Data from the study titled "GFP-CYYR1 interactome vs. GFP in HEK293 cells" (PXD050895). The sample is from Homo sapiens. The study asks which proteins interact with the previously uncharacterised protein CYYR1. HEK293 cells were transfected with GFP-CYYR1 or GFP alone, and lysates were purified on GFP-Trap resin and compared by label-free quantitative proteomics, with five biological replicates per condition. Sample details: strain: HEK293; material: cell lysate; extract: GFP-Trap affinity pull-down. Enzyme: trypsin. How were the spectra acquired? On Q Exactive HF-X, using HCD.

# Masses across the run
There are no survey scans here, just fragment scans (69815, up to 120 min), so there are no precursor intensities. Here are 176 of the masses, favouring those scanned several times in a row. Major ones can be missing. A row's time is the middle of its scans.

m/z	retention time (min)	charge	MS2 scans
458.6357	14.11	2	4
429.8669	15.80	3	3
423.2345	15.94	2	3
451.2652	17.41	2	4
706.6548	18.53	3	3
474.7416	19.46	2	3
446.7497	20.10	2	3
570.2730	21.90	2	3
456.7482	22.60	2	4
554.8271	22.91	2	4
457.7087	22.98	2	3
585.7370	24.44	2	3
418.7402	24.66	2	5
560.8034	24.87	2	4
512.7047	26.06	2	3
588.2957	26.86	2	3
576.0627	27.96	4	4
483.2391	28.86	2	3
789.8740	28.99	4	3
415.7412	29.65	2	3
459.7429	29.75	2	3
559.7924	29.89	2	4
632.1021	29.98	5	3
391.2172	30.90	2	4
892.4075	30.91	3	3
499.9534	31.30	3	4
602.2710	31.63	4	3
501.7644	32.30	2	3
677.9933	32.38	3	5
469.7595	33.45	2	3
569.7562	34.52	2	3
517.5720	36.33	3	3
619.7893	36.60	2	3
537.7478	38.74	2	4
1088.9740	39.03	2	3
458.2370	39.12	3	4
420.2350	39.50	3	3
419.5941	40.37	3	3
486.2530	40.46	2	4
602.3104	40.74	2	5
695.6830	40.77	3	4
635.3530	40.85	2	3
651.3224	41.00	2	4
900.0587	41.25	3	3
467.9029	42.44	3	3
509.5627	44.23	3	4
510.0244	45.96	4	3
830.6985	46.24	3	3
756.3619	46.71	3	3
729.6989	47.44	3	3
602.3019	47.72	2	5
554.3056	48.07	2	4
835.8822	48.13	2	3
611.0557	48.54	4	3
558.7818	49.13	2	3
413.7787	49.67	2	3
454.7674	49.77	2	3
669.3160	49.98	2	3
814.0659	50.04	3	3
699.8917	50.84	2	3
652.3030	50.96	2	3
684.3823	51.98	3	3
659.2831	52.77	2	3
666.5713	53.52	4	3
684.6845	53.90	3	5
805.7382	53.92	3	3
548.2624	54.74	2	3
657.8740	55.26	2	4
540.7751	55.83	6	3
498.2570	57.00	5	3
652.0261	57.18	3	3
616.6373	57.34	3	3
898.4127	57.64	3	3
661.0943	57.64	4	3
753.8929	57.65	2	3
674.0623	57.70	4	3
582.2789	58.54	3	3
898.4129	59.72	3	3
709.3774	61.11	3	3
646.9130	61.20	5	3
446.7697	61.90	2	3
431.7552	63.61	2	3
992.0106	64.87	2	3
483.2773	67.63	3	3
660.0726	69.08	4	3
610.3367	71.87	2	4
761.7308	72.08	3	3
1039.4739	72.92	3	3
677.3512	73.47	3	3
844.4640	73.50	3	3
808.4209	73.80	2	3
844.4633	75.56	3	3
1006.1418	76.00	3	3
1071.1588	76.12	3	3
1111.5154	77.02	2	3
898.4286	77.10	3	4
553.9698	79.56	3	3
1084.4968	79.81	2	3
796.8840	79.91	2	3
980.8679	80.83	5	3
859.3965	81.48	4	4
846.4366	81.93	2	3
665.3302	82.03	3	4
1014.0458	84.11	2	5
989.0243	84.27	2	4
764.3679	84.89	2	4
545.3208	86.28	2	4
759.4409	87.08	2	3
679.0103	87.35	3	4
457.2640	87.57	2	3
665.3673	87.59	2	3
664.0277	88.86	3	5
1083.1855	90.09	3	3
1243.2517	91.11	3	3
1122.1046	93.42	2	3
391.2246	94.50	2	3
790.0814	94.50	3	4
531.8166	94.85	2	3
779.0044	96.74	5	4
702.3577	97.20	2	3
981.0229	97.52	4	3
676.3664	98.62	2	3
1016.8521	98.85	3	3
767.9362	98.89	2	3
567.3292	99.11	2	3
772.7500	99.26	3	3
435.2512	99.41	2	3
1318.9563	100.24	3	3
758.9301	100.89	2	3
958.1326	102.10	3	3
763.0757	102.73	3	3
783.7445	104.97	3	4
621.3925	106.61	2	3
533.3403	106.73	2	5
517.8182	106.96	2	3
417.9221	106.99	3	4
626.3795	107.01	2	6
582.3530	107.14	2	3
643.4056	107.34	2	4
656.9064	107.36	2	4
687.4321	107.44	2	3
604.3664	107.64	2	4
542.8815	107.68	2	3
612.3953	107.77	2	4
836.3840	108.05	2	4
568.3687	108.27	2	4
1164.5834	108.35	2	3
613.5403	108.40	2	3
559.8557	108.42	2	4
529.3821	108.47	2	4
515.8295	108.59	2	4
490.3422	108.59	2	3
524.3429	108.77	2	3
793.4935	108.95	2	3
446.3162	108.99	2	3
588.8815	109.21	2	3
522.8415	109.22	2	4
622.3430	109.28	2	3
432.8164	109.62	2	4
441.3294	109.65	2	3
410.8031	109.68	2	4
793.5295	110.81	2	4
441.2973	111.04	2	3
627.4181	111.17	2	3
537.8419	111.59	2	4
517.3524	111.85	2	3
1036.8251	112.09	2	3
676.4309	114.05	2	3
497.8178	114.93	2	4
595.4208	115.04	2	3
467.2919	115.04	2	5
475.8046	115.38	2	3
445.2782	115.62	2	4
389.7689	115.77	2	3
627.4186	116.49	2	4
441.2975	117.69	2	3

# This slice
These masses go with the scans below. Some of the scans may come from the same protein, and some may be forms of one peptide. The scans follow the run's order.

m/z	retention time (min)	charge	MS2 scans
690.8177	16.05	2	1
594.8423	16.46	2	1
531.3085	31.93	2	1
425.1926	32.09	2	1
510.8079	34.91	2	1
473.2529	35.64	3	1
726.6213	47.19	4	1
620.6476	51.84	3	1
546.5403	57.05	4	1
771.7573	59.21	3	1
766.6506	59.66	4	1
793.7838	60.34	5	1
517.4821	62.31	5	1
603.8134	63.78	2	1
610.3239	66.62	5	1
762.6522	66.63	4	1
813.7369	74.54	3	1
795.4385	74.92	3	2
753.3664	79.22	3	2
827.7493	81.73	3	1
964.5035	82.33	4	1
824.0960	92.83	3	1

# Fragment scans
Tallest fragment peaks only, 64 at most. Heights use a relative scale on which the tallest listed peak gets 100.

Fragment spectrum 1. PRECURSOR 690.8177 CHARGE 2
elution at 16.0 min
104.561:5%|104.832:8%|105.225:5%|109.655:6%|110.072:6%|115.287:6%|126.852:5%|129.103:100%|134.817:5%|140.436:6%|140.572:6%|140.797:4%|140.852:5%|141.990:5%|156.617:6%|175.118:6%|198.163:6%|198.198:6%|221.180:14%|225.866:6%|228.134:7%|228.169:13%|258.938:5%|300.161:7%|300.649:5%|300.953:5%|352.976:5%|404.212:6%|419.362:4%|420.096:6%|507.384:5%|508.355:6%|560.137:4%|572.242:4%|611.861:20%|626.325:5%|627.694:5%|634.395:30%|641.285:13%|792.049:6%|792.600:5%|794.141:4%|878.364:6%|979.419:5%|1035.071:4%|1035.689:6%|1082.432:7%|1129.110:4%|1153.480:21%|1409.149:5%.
Annotation:
ion	m/z
y3	404.21
y7	878.36
y8	979.42
y9	1082.43
y10	1153.48
y11^2	641.29
b2	228.17
y1-H2O	129.10
First choice: VKACTTEEDQEK, 0.99

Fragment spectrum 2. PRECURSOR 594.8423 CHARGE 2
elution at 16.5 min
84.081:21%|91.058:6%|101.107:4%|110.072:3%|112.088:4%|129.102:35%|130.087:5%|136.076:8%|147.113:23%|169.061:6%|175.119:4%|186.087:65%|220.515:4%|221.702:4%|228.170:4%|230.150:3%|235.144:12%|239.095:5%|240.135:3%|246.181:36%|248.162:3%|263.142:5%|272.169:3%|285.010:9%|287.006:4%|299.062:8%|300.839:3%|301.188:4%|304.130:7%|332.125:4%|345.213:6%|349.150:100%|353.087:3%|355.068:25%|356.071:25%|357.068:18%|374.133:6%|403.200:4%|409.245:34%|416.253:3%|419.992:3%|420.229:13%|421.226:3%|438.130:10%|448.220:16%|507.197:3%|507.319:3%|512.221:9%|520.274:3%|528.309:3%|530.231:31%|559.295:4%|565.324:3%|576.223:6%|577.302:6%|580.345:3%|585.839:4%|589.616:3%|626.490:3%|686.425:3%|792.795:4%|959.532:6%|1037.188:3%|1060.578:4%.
Annotation:
ion	m/z
y1	147.11
y2	248.16
y3	345.21
y4	416.25
y7	686.43
y10	959.53
y11	1060.58
b2	230.15
b3	301.19
y1-H2O	129.10
y1-NH3	130.09
a1	101.11
parent-H2O^2	585.84
immonium K-NH3	84.08
First choice: KTAMAAAKAPTK, 0.90

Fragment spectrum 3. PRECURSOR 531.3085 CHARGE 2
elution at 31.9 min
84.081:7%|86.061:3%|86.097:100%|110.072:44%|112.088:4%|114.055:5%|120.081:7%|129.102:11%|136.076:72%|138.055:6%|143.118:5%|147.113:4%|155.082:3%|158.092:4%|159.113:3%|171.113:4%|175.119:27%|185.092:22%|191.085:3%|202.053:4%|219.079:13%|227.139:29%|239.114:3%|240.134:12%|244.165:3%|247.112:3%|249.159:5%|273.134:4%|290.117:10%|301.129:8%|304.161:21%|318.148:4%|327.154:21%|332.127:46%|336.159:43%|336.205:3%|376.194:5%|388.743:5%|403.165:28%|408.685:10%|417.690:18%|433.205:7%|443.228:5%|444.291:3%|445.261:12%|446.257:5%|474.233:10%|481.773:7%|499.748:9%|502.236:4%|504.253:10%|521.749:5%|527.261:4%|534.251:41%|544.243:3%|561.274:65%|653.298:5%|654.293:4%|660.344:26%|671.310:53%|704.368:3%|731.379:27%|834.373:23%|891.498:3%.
Annotation:
ion	m/z
y1	175.12
y4	444.29
y7^2	388.74
y8	891.50
y8^2	446.26
y9^2	481.77
b2	171.11
y1-NH3	158.09
a2	143.12
immonium K-NH3	84.08
immonium R-NH3	112.09
immonium F	120.08
First choice: VADGFKVVAR, 0.90

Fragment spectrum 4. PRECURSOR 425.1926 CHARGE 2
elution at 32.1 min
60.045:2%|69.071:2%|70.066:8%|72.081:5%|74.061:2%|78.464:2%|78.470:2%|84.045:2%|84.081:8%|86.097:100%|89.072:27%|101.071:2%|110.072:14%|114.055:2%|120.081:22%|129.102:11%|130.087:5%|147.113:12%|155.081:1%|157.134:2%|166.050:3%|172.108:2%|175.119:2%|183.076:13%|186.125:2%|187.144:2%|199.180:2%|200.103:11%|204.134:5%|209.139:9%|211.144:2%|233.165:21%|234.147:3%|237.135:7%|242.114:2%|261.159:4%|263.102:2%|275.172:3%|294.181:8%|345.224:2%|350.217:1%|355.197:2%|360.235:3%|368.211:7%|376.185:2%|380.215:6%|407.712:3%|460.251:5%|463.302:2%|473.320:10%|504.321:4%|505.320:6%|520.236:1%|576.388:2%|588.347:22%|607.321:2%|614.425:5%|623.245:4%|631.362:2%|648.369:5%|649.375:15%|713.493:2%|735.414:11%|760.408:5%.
Annotation:
ion	m/z
y1	147.11
y2	234.15
y5	520.24
y6	623.25
b1	114.06
y1-H2O	129.10
y1-NH3	130.09
immonium S	60.05
immonium K-NH3	84.08
immonium L/I	86.10
First choice: [Acetyl]-ALCNGDSK, 0.99
Likely interfering peptide: HVLLLAGK (2+, m/z 425.78): y2 204.13, b2 237.14, y3 275.17, b3 350.22, b4 463.30, b5 576.39, y6 614.43, y7 713.49

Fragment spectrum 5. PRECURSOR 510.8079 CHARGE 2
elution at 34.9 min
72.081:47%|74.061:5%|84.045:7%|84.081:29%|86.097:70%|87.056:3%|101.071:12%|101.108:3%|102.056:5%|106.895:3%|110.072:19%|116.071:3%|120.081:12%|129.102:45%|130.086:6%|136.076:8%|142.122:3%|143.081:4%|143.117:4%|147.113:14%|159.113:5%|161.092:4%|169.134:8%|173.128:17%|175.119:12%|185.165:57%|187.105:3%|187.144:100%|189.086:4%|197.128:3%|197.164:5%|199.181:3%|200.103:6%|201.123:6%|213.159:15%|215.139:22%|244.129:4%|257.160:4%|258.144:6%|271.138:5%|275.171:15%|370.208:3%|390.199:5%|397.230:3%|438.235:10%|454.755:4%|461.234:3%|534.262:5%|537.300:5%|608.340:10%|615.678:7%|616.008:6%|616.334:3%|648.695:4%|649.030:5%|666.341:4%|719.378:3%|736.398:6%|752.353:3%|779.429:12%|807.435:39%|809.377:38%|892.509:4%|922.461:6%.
Annotation:
ion	m/z
y1	147.11
y6	666.34
y7	779.43
y8	892.51
y1-H2O	129.10
y1-NH3	130.09
a1	101.11
immonium V	72.08
immonium T	74.06
immonium K-NH3	84.08
immonium L/I	86.10
immonium F	120.08
First choice: KIIGDTFVK, 0.80
Likely interfering peptide: TIAQAVYGAK (2+, m/z 511.29): b2 215.14, y3 275.17, y4 438.24, y5 537.30, y6 608.34, y7 736.40, y8 807.44

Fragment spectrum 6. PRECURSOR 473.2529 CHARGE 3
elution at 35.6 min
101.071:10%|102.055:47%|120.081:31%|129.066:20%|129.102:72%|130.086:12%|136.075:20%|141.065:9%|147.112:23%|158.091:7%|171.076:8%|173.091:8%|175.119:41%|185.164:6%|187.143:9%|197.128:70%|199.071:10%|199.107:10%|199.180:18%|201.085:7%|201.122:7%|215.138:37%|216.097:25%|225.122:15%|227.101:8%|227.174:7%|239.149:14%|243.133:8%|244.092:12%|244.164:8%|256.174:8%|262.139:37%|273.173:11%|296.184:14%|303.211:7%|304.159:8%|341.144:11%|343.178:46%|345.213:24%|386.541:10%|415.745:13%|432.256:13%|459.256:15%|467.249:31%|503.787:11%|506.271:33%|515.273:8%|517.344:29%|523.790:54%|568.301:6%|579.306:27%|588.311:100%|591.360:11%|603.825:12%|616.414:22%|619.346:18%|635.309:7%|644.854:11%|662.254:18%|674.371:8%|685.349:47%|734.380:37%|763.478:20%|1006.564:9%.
Annotation:
ion	m/z
y1	175.12
y2	304.16
y3	432.26
y4^2	273.17
y6^2	415.75
y8^2	523.79
y9^2	588.31
y10^2	644.85
b2	243.13
y1-NH3	158.09
y8-NH3^2	515.27
y9-H2O^2	579.31
b2-H2O	225.12
a1	102.06
a2	215.14
parent-H2O^3	467.25
First choice: ELECIREIKER, 0.99

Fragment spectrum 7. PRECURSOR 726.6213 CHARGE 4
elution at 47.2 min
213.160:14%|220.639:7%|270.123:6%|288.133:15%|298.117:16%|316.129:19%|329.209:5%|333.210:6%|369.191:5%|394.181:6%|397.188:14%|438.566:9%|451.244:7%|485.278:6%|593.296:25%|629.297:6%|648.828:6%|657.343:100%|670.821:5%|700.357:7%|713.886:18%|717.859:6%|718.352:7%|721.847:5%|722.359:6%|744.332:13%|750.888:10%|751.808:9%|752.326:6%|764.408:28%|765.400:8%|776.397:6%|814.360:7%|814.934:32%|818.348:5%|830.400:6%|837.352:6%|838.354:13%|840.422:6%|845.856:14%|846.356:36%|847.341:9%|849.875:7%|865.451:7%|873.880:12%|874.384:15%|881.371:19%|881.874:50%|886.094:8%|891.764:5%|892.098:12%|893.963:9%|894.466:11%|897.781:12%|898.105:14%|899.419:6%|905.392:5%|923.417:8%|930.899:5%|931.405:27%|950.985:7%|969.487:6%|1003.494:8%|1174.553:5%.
Annotation:
ion	m/z
y5^2	329.21
y7^2	451.24
y11^2	657.34
y11^3	438.57
y12^2	713.89
y13^2	764.41
y14^2	814.93
y15^2	865.45
y16^2	893.96
y17^2	950.99
y24^3	897.78
b2	213.16
b8	840.42
b9	1003.49
b11	1174.55
y11-NH3^2	648.83
b12-H2O^2	629.30
parent-NH3^4	722.36
internal-NAAH	394.18
y16^2 iso1	894.47
First choice: VINAAHSFYNGTTTLPISDEDRTPRK, 0.90

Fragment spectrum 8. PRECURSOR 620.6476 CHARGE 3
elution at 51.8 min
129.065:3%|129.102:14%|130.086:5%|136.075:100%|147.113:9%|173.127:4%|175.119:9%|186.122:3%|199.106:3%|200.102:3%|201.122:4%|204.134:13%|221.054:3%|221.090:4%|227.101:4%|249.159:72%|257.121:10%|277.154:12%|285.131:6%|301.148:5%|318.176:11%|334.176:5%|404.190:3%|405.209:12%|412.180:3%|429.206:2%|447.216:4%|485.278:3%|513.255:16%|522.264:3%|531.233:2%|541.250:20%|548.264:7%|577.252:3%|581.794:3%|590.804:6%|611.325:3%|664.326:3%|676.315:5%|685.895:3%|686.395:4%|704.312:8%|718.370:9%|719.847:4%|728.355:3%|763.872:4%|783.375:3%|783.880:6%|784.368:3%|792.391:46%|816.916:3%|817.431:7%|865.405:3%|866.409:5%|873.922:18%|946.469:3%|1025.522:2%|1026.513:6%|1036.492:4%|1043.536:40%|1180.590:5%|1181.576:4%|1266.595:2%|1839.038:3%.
Annotation:
ion	m/z
y1	147.11
y2	204.13
y3	318.18
y4	447.22
y5	548.26
y7	718.37
y8	817.43
y9	946.47
y10	1043.54
y10^2	522.26
y11	1180.59
y11^2	590.80
y12^2	664.33
y13^2	728.36
y14^2	763.87
y15^2	792.39
y16^2	873.92
b2	277.15
b3	334.18
b4	405.21
y1-H2O	129.10
y1-NH3	130.09
y2-H2O	186.12
y3-NH3	301.15
y4-H2O	429.21
y5-NH3	531.23
y10-H2O	1025.52
y10-NH3	1026.51
y11-H2O^2	581.79
y13-NH3^2	719.85
y15-H2O^2	783.38
y15-NH3^2	783.88
y16-NH3^2	865.41
b9-H2O^2	513.26
b11-H2O	1181.58
a2	249.16
internal-GA	129.07
internal-PE-CO	199.11
internal-AQ	200.10
internal-YG	221.09
internal-PE	227.10
internal-GAQ	257.12
internal-FH	285.13
internal-GAQF	404.19
immonium Y	136.08
First choice: LYGAQFHPEVGLTENGK, 0.99

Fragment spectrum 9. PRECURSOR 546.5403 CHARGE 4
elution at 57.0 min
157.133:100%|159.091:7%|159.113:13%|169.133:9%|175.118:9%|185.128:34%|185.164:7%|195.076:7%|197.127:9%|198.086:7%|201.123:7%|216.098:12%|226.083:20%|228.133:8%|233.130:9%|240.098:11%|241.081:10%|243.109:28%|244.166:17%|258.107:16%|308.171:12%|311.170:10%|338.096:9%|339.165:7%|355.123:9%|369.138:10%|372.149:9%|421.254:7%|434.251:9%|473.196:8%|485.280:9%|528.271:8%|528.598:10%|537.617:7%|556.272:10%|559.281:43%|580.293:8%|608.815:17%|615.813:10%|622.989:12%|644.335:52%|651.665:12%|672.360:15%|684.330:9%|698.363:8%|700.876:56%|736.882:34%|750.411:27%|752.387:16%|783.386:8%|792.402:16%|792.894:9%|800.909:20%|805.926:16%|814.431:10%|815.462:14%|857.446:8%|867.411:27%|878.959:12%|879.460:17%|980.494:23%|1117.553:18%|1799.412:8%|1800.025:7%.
Annotation:
ion	m/z
y3	434.25
y6	752.39
y7	867.41
y8	980.49
y9	1117.55
y9^2	559.28
y10^2	608.82
y11^2	644.34
y12^2	700.88
y13^2	750.41
y14^2	814.43
y15^2	878.96
b2	185.13
b5	556.27
b6	684.33
y14-NH3^2	805.93
b8-NH3	879.46
a2	157.13
internal-LN	228.13
internal-QE-H2O	240.10
internal-NQ	243.11
internal-QE	258.11
internal-AVH	308.17
internal-NQE	372.15
internal-IAVH	421.25
First choice: ALNQEQVIAVHIDNGFMRK, 0.99

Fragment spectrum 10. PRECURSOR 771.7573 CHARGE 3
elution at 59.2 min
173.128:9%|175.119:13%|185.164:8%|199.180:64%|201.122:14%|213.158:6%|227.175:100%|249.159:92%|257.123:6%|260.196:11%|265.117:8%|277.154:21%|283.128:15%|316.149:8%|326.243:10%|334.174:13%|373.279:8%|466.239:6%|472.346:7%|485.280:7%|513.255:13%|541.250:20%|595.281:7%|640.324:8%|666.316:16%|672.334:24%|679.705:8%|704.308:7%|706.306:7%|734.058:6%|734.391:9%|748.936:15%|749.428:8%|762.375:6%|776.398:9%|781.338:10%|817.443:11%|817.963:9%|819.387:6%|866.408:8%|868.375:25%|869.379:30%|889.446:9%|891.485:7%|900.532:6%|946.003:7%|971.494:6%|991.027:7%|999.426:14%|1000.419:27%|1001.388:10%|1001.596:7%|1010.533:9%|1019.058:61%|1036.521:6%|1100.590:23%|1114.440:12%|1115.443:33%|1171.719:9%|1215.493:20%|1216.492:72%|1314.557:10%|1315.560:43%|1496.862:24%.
Relative to scan 8, the neutral mass is about 453.33 Da heavier. Shared peaks include that scan's b2 and b3. Moved by the same mass, divided by the ion's charge: scan 8's y5 to 1001.60 (y9 here), y10 to 1496.86 (y14 here), y10^2 to 748.94 (y14^2 here), y15^2 to 1019.06 (y19^2 here), y16^2 to 1100.59 (y20^2 here).
Annotation:
ion	m/z
y2	260.20
y3	373.28
y4	472.35
y9	1001.60
y14	1496.86
y14^2	748.94
y19^2	1019.06
y19^3	679.71
y20^2	1100.59
y20^3	734.06
b2	277.15
b3	334.17
a2	249.16
internal-GAQ	257.12
internal-VIL	326.24
y20^3 iso1	734.39
First choice: LYGAQFHPEVGLTENGKVILK, 0.90

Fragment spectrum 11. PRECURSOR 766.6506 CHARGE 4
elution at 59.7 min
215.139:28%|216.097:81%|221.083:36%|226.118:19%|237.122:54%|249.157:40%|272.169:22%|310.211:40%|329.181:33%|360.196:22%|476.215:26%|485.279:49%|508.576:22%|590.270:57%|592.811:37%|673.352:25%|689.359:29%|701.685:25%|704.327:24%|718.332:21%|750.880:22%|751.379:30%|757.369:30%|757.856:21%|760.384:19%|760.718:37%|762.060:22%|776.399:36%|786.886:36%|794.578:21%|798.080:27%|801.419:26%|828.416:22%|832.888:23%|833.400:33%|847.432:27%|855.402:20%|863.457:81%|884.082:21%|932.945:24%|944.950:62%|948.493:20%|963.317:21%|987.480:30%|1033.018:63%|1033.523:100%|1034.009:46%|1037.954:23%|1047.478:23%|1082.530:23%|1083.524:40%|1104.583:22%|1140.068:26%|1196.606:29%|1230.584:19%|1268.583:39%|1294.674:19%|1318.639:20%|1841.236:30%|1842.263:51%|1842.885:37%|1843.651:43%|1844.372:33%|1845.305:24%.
Annotation:
ion	m/z
y5	590.27
y6	718.33
y10^2	592.81
y17^2	1033.02
y18^2	1083.52
y19^2	1140.07
y19^3	760.38
y20^2	1196.61
y20^3	798.08
y22^2	1294.67
y22^3	863.46
b3	329.18
b4	476.22
y7-H2O	828.42
internal-PVI	310.21
y19^3 iso1	760.72
y17^2 iso1	1033.52
First choice: ISQM[Oxidation]PVILTPLHFDRDPLQKQPSCQR, 0.90

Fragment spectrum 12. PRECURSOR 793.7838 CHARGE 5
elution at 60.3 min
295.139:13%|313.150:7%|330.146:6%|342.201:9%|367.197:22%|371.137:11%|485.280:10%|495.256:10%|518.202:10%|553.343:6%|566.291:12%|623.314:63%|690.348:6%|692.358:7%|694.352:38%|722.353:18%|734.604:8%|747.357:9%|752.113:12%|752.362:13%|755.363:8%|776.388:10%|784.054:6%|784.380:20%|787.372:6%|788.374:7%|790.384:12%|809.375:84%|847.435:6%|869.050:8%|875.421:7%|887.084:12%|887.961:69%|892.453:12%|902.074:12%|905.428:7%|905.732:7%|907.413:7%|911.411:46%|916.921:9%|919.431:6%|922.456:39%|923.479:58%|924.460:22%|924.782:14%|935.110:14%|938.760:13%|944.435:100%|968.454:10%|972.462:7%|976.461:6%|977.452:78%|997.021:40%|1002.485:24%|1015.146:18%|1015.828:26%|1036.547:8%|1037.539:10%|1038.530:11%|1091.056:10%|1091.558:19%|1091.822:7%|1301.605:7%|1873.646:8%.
Annotation:
ion	m/z
y3	367.20
y4	495.26
y5	566.29
y6	623.31
y7	694.35
y8	809.38
y9	922.46
b3	330.15
b9	944.44
b26^3	911.41
b28^3	977.45
b29^3	1015.15
y9-NH3	905.43
parent-NH3^5	790.38
internal-ILD	342.20
First choice: [Acetyl]-ALCNGDSKLENAGGDLKDGHHHYEGAVVILDAGAQYGK, 0.90

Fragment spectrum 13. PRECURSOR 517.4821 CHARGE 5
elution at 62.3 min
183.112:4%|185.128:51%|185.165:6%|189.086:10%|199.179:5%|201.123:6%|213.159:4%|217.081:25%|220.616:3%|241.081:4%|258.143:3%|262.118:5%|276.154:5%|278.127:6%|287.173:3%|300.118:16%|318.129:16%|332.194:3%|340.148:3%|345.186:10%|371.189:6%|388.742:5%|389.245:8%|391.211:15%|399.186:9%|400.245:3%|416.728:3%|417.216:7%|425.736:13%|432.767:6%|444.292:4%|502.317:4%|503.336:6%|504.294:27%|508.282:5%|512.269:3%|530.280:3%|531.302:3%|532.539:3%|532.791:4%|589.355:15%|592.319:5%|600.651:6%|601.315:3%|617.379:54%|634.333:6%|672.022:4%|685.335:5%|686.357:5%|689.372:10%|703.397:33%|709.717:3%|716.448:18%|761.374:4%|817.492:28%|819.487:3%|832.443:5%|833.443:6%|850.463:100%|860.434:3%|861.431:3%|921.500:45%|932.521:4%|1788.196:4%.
Annotation:
ion	m/z
y4	444.29
y7^2	388.74
y10^2	531.30
y17^3	600.65
y18^3	634.33
y19^3	672.02
y20^3	709.72
b8	921.50
b2-H2O	241.08
b3-H2O	340.15
First choice: EEVVLLTHGDSVDKVADGFKVVAR, 0.90
Likely interfering peptide: TDTVLILCR (2+, m/z 517.29): b2 217.08, y2 278.13, b3 318.13, y3 391.21, y4 504.29, b5 530.28, y5 617.38, y6 716.45, y7 817.49, y8 932.52

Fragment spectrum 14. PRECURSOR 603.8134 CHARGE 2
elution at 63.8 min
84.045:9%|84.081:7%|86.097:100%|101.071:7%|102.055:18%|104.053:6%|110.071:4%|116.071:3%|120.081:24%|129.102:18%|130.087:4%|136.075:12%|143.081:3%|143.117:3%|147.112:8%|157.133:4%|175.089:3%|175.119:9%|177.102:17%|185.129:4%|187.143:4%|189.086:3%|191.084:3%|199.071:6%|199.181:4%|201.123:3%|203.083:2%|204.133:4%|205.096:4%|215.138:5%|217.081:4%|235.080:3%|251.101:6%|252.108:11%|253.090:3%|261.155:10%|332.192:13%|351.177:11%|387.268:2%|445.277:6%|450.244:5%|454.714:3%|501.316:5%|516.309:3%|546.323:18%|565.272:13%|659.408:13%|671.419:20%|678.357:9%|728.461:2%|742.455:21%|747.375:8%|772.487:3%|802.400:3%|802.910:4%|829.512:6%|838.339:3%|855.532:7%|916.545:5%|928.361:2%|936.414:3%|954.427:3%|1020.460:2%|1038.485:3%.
Annotation:
ion	m/z
y1	175.12
y3	387.27
y4	516.31
y6	728.46
b2	203.08
a2	175.09
immonium E-H2O	84.05
immonium L/I	86.10
immonium E	102.06
immonium M	104.05
First choice: MAEM[Oxidation]LVELVR, 0.95
Likely interfering peptide: NHVVDISESGLITIAGGK (3+, m/z 603.99): y1 147.11, y2 204.13, b2 252.11, y3 261.16, y4 332.19, b3 351.18, y5 445.28, b4 450.24, y6 546.32, b5 565.27, y8 772.49, y9 829.51

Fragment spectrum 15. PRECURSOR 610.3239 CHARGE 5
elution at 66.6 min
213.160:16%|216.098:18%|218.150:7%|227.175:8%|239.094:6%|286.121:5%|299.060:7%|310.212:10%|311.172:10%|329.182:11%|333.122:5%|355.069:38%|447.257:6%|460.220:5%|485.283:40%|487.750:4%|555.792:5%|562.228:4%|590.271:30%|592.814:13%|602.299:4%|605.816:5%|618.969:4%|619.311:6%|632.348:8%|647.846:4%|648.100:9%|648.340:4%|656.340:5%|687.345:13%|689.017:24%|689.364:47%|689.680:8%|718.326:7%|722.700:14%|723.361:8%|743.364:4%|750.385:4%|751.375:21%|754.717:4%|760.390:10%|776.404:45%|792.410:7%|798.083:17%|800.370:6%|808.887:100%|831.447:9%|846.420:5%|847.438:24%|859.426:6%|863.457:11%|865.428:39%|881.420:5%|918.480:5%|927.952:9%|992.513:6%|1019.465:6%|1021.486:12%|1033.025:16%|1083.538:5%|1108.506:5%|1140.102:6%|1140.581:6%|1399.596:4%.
Against scan 11, this peptide measures about 15.99 Da lighter. Shared peaks include scan 11's y5, y6, y10^2, y17^2, y18^2, y19^3, y20^3 and y22^3. Shifted by that mass: scan 11's b4 to 460.22.
Annotation:
ion	m/z
y5	590.27
y6	718.33
y7	846.42
y8^2	487.75
y10^2	592.81
y14^2	859.43
y15^2	927.95
y15^3	618.97
y17^2	1033.03
y17^3	689.02
y18^2	1083.54
y18^3	722.70
y19^2	1140.10
y19^3	760.39
y20^3	798.08
y22^3	863.46
b3	329.18
b4	460.22
b6	656.34
b3-H2O	311.17
internal-PVI	310.21
First choice: ISQMPVILTPLHFDRDPLQKQPSCQR, 0.99

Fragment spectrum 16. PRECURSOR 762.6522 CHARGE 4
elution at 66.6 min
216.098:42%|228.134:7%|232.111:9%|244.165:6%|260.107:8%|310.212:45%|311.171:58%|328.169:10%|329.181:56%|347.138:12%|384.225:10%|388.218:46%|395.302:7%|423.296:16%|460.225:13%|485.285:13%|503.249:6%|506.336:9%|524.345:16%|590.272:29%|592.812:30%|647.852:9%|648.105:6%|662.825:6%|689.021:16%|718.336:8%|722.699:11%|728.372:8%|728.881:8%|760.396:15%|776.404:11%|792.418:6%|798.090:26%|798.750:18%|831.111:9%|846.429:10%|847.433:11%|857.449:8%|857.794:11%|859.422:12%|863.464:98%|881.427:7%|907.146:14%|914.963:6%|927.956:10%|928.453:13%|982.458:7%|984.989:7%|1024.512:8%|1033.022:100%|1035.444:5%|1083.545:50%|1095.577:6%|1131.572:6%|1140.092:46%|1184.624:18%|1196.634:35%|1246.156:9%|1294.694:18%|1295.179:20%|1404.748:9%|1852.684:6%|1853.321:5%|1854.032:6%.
The same neutral mass as scan 15, at another charge and at about the same time. The peaks in common include that scan's y17^2, y17^3, y18^2, y18^3, y19^2, y19^3, y20^3 and y22^3.
Annotation:
ion	m/z
y5	590.27
y6	718.34
y7	846.43
y10	1184.62
y10^2	592.81
y12^2	728.37
y14^2	859.42
y15^2	927.96
y17^2	1033.02
y17^3	689.02
y18^2	1083.55
y18^3	722.70
y19^2	1140.09
y19^3	760.40
y20^2	1196.63
y20^3	798.09
y21^2	1246.16
y21^3	831.11
y22^2	1294.69
y22^3	863.46
y23^3	907.15
b3	329.18
b4	460.23
y17-NH3^2	1024.51
y19-NH3^2	1131.57
b3-H2O	311.17
internal-SQ	216.10
internal-QM-CO	232.11
internal-QM	260.11
internal-PVI	310.21
internal-MPV	328.17
internal-SQM	347.14
internal-PVIL	423.30
internal-PVILT	524.35
y15^2 iso1	928.45
First choice: ISQMPVILTPLHFDRDPLQKQPSCQR, 0.99

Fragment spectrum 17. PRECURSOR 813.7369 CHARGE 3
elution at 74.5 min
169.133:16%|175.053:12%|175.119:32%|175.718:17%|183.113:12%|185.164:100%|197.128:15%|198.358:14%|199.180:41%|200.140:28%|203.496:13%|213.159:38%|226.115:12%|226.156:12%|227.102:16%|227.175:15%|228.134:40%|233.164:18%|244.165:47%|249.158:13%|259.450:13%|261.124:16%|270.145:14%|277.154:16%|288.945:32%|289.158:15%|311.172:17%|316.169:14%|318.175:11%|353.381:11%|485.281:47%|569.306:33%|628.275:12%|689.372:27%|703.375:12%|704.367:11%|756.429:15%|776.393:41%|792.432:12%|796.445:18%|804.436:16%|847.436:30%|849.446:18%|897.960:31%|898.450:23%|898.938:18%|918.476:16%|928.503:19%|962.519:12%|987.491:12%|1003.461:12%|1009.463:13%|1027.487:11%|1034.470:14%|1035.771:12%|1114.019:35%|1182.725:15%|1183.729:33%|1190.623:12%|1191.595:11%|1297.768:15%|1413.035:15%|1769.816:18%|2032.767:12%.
Annotation:
ion	m/z
y4^2	244.17
y8	928.50
y10	1190.62
y14^2	849.45
y15^2	897.96
y19^2	1114.02
b2	213.16
b3	316.17
a2	185.16
First choice: VICAEEPYICKDFPETNNILK, 0.90

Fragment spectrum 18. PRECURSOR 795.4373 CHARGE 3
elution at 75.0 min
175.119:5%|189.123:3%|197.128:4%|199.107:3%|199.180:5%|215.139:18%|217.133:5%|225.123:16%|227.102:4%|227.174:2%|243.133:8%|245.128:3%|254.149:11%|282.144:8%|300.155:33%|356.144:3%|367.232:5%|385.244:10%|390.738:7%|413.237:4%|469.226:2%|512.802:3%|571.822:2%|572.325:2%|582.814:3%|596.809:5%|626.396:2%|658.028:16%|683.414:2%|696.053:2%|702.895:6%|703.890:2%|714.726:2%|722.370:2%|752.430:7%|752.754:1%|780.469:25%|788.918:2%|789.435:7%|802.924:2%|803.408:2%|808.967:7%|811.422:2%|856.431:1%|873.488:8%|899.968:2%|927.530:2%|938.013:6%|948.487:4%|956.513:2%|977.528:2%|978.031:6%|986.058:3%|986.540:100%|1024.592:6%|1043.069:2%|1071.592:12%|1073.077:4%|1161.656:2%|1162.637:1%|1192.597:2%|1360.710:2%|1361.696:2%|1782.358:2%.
Annotation:
ion	m/z
y1	175.12
y6	626.40
y7	683.41
y8	780.47
y8^2	390.74
y9	927.53
y10	1024.59
y10^2	512.80
y11	1161.66
y13^2	702.90
y14^2	752.43
y15^2	808.97
y16^2	873.49
y17^2	938.01
y18^2	986.54
y19^2	1043.07
y20^2	1071.59
y20^3	714.73
b2	243.13
b3	300.16
b4	413.24
b12	1360.71
b14^2	802.92
y18-H2O^2	977.53
y18-NH3^2	978.03
b2-H2O	225.12
b3-H2O	282.14
b18-NH3^2	948.49
a2	215.14
a4	385.24
parent-H2O^3	789.44
internal-PE-CO	199.11
internal-PF-CO	217.13
internal-PE	227.10
internal-PF	245.13
internal-PEE	356.14
internal-LPEE	469.23
First choice: ELGLPEELVSRHPFPGPGLAIR, 0.99

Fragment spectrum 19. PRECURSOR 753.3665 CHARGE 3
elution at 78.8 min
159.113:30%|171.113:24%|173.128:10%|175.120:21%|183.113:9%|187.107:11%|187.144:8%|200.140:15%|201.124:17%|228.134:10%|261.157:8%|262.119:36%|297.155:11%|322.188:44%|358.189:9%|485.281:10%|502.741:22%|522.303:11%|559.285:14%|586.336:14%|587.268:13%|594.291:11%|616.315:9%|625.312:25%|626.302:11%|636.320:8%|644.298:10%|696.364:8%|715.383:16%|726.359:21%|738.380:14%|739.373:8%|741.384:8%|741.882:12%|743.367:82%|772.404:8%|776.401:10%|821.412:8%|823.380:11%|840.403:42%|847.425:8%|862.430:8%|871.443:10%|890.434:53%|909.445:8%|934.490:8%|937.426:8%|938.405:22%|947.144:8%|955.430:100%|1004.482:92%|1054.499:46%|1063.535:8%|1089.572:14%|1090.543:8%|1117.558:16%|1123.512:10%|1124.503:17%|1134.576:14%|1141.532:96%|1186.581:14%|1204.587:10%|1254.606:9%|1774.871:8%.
Annotation:
ion	m/z
y1	175.12
y2	322.19
y4	522.30
y5	625.31
y6	726.36
y7	840.40
y8	955.43
y9	1054.50
y10	1141.53
y11	1254.61
b2	187.11
b6	644.30
b7	743.37
b8	890.43
b9	1004.48
b9^2	502.74
b10	1117.56
b10^2	559.29
b11	1204.59
y7-NH3	823.38
y8-H2O	937.43
y8-NH3	938.41
y10-H2O	1123.51
y10-NH3	1124.50
b11-H2O	1186.58
b11-NH3^2	594.29
a2	159.11
a10	1089.57
internal-IS-CO	173.13
internal-IS-H2O	183.11
internal-NI-CO	200.14
internal-IS	201.12
internal-NI	228.13
internal-FN	262.12
First choice: SVREDGVFNISVDNTCSLFR, 0.99

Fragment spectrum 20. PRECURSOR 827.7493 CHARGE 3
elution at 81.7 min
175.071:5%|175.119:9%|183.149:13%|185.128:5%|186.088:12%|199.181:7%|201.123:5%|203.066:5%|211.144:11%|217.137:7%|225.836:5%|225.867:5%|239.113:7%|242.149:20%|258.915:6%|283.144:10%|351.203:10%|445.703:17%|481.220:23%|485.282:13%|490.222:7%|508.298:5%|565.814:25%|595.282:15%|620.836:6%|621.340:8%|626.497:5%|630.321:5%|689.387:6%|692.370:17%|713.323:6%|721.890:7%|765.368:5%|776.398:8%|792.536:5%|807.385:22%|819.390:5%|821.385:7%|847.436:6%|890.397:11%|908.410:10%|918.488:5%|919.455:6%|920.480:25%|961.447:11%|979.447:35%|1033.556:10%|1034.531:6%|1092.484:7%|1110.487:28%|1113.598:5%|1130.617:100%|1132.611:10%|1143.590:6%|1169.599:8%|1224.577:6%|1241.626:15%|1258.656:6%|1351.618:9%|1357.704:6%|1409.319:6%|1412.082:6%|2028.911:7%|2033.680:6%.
Annotation:
ion	m/z
y3	351.20
y6	692.37
y7	807.39
y8	920.48
y9	1033.56
y10	1130.62
y10^2	565.81
y11	1258.66
b2	203.07
b9	821.39
b10	908.41
b11	979.45
b11^2	490.22
b12	1110.49
b14	1351.62
y10-NH3	1113.60
y11-H2O^2	620.84
y11-NH3^2	621.34
b10-H2O	890.40
b10-H2O^2	445.70
b11-H2O	961.45
b11-H2O^2	481.22
b12-H2O	1092.48
a2	175.07
internal-PL-CO	183.15
internal-AGG	186.09
internal-PL	211.14
internal-LQ	242.15
First choice: DSFKAGGSASAMLQPLLDNQVGFK, 0.99

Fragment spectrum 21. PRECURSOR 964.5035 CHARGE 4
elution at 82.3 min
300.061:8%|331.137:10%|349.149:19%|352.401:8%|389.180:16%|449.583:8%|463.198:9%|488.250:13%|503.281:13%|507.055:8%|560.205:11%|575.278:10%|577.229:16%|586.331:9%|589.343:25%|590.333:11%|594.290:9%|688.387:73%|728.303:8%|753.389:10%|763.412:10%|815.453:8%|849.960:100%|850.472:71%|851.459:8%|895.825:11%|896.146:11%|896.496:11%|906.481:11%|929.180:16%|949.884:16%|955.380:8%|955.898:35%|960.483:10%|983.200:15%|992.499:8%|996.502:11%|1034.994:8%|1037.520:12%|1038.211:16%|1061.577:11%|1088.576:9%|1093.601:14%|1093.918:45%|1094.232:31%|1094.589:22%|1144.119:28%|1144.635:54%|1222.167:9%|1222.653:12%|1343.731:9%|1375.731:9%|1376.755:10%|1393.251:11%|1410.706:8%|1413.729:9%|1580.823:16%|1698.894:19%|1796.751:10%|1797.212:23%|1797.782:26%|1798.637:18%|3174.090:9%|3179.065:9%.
Annotation:
ion	m/z
y5	503.28
y14^2	688.39
y17	1698.89
y17^2	849.96
y22^2	1144.12
y24^2	1222.17
y26^3	895.83
y28^3	983.20
y31^3	1093.60
b3	349.15
b4	463.20
b5	577.23
b3-H2O	331.14
b5-NH3	560.21
b7-NH3	728.30
internal-PHQLL	589.34
internal-PAYYV	594.29
First choice: NSFNNPAYYVLEGVPHQLLPPEPPSPARAPVPSATK, 0.90

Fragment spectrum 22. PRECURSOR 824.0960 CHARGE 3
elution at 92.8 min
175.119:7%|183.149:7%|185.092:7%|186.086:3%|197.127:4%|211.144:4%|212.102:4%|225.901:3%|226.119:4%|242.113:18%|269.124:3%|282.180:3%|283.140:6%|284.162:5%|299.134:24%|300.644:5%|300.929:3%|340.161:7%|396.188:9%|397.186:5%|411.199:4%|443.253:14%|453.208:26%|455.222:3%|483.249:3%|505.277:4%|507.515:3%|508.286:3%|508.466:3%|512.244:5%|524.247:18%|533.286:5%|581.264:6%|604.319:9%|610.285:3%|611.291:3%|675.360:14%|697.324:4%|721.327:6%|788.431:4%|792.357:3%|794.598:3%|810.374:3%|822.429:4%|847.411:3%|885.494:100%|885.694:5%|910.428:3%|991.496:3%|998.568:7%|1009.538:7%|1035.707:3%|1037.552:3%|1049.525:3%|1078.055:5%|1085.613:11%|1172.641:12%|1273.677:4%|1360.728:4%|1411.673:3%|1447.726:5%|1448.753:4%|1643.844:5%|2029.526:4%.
Annotation: none made
First choice: none found

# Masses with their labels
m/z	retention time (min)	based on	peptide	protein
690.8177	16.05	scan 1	VKACTTEEDQEK	GMPS
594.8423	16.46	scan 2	KTAMAAAKAPTK	RPL24
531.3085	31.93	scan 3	VADGFKVVAR	GMPS
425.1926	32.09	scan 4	[Acetyl]-ALCNGDSK	GMPS
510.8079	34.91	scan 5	KIIGDTFVK (uncertain)	GMPS, if the peptide is right
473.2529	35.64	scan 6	ELECIREIKER	GMPS
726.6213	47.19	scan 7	VINAAHSFYNGTTTLPISDEDRTPRK	GMPS
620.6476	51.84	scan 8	LYGAQFHPEVGLTENGK	GMPS
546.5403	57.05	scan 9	ALNQEQVIAVHIDNGFMRK	GMPS
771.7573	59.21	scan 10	LYGAQFHPEVGLTENGKVILK	GMPS
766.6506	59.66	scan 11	ISQM[Oxidation]PVILTPLHFDRDPLQKQPSCQR	GMPS
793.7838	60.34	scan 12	[Acetyl]-ALCNGDSKLENAGGDLKDGHHHYEGAVVILDAGAQYGK	GMPS
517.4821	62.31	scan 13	EEVVLLTHGDSVDKVADGFKVVAR	GMPS
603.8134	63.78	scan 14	MAEM[Oxidation]LVELVR	MRFAP1
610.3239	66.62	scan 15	ISQMPVILTPLHFDRDPLQKQPSCQR	GMPS
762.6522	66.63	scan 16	ISQMPVILTPLHFDRDPLQKQPSCQR	GMPS
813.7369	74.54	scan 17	VICAEEPYICKDFPETNNILK	GMPS
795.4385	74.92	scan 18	ELGLPEELVSRHPFPGPGLAIR	GMPS
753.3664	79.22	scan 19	SVREDGVFNISVDNTCSLFR	GMPS
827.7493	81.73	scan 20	DSFKAGGSASAMLQPLLDNQVGFK	PSMB1
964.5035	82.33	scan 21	NSFNNPAYYVLEGVPHQLLPPEPPSPARAPVPSATK	INPPL1
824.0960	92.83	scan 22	unknown	-

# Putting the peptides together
- Scans 1, 3, 4, 6, 7, 8, 9, 10, 11, 12, 13, 15, 16, 17, 18 and 19: 14 peptides of GMP synthase [glutamine-hydrolyzing] (GMPS, P49915). These scans cover residues 2-39, 122-141, 146-169, 184-204, 223-233, 259-277, 296-321, 425-467, 486-497 and 608-633 of its 693 residues. Scan 5 may belong here too.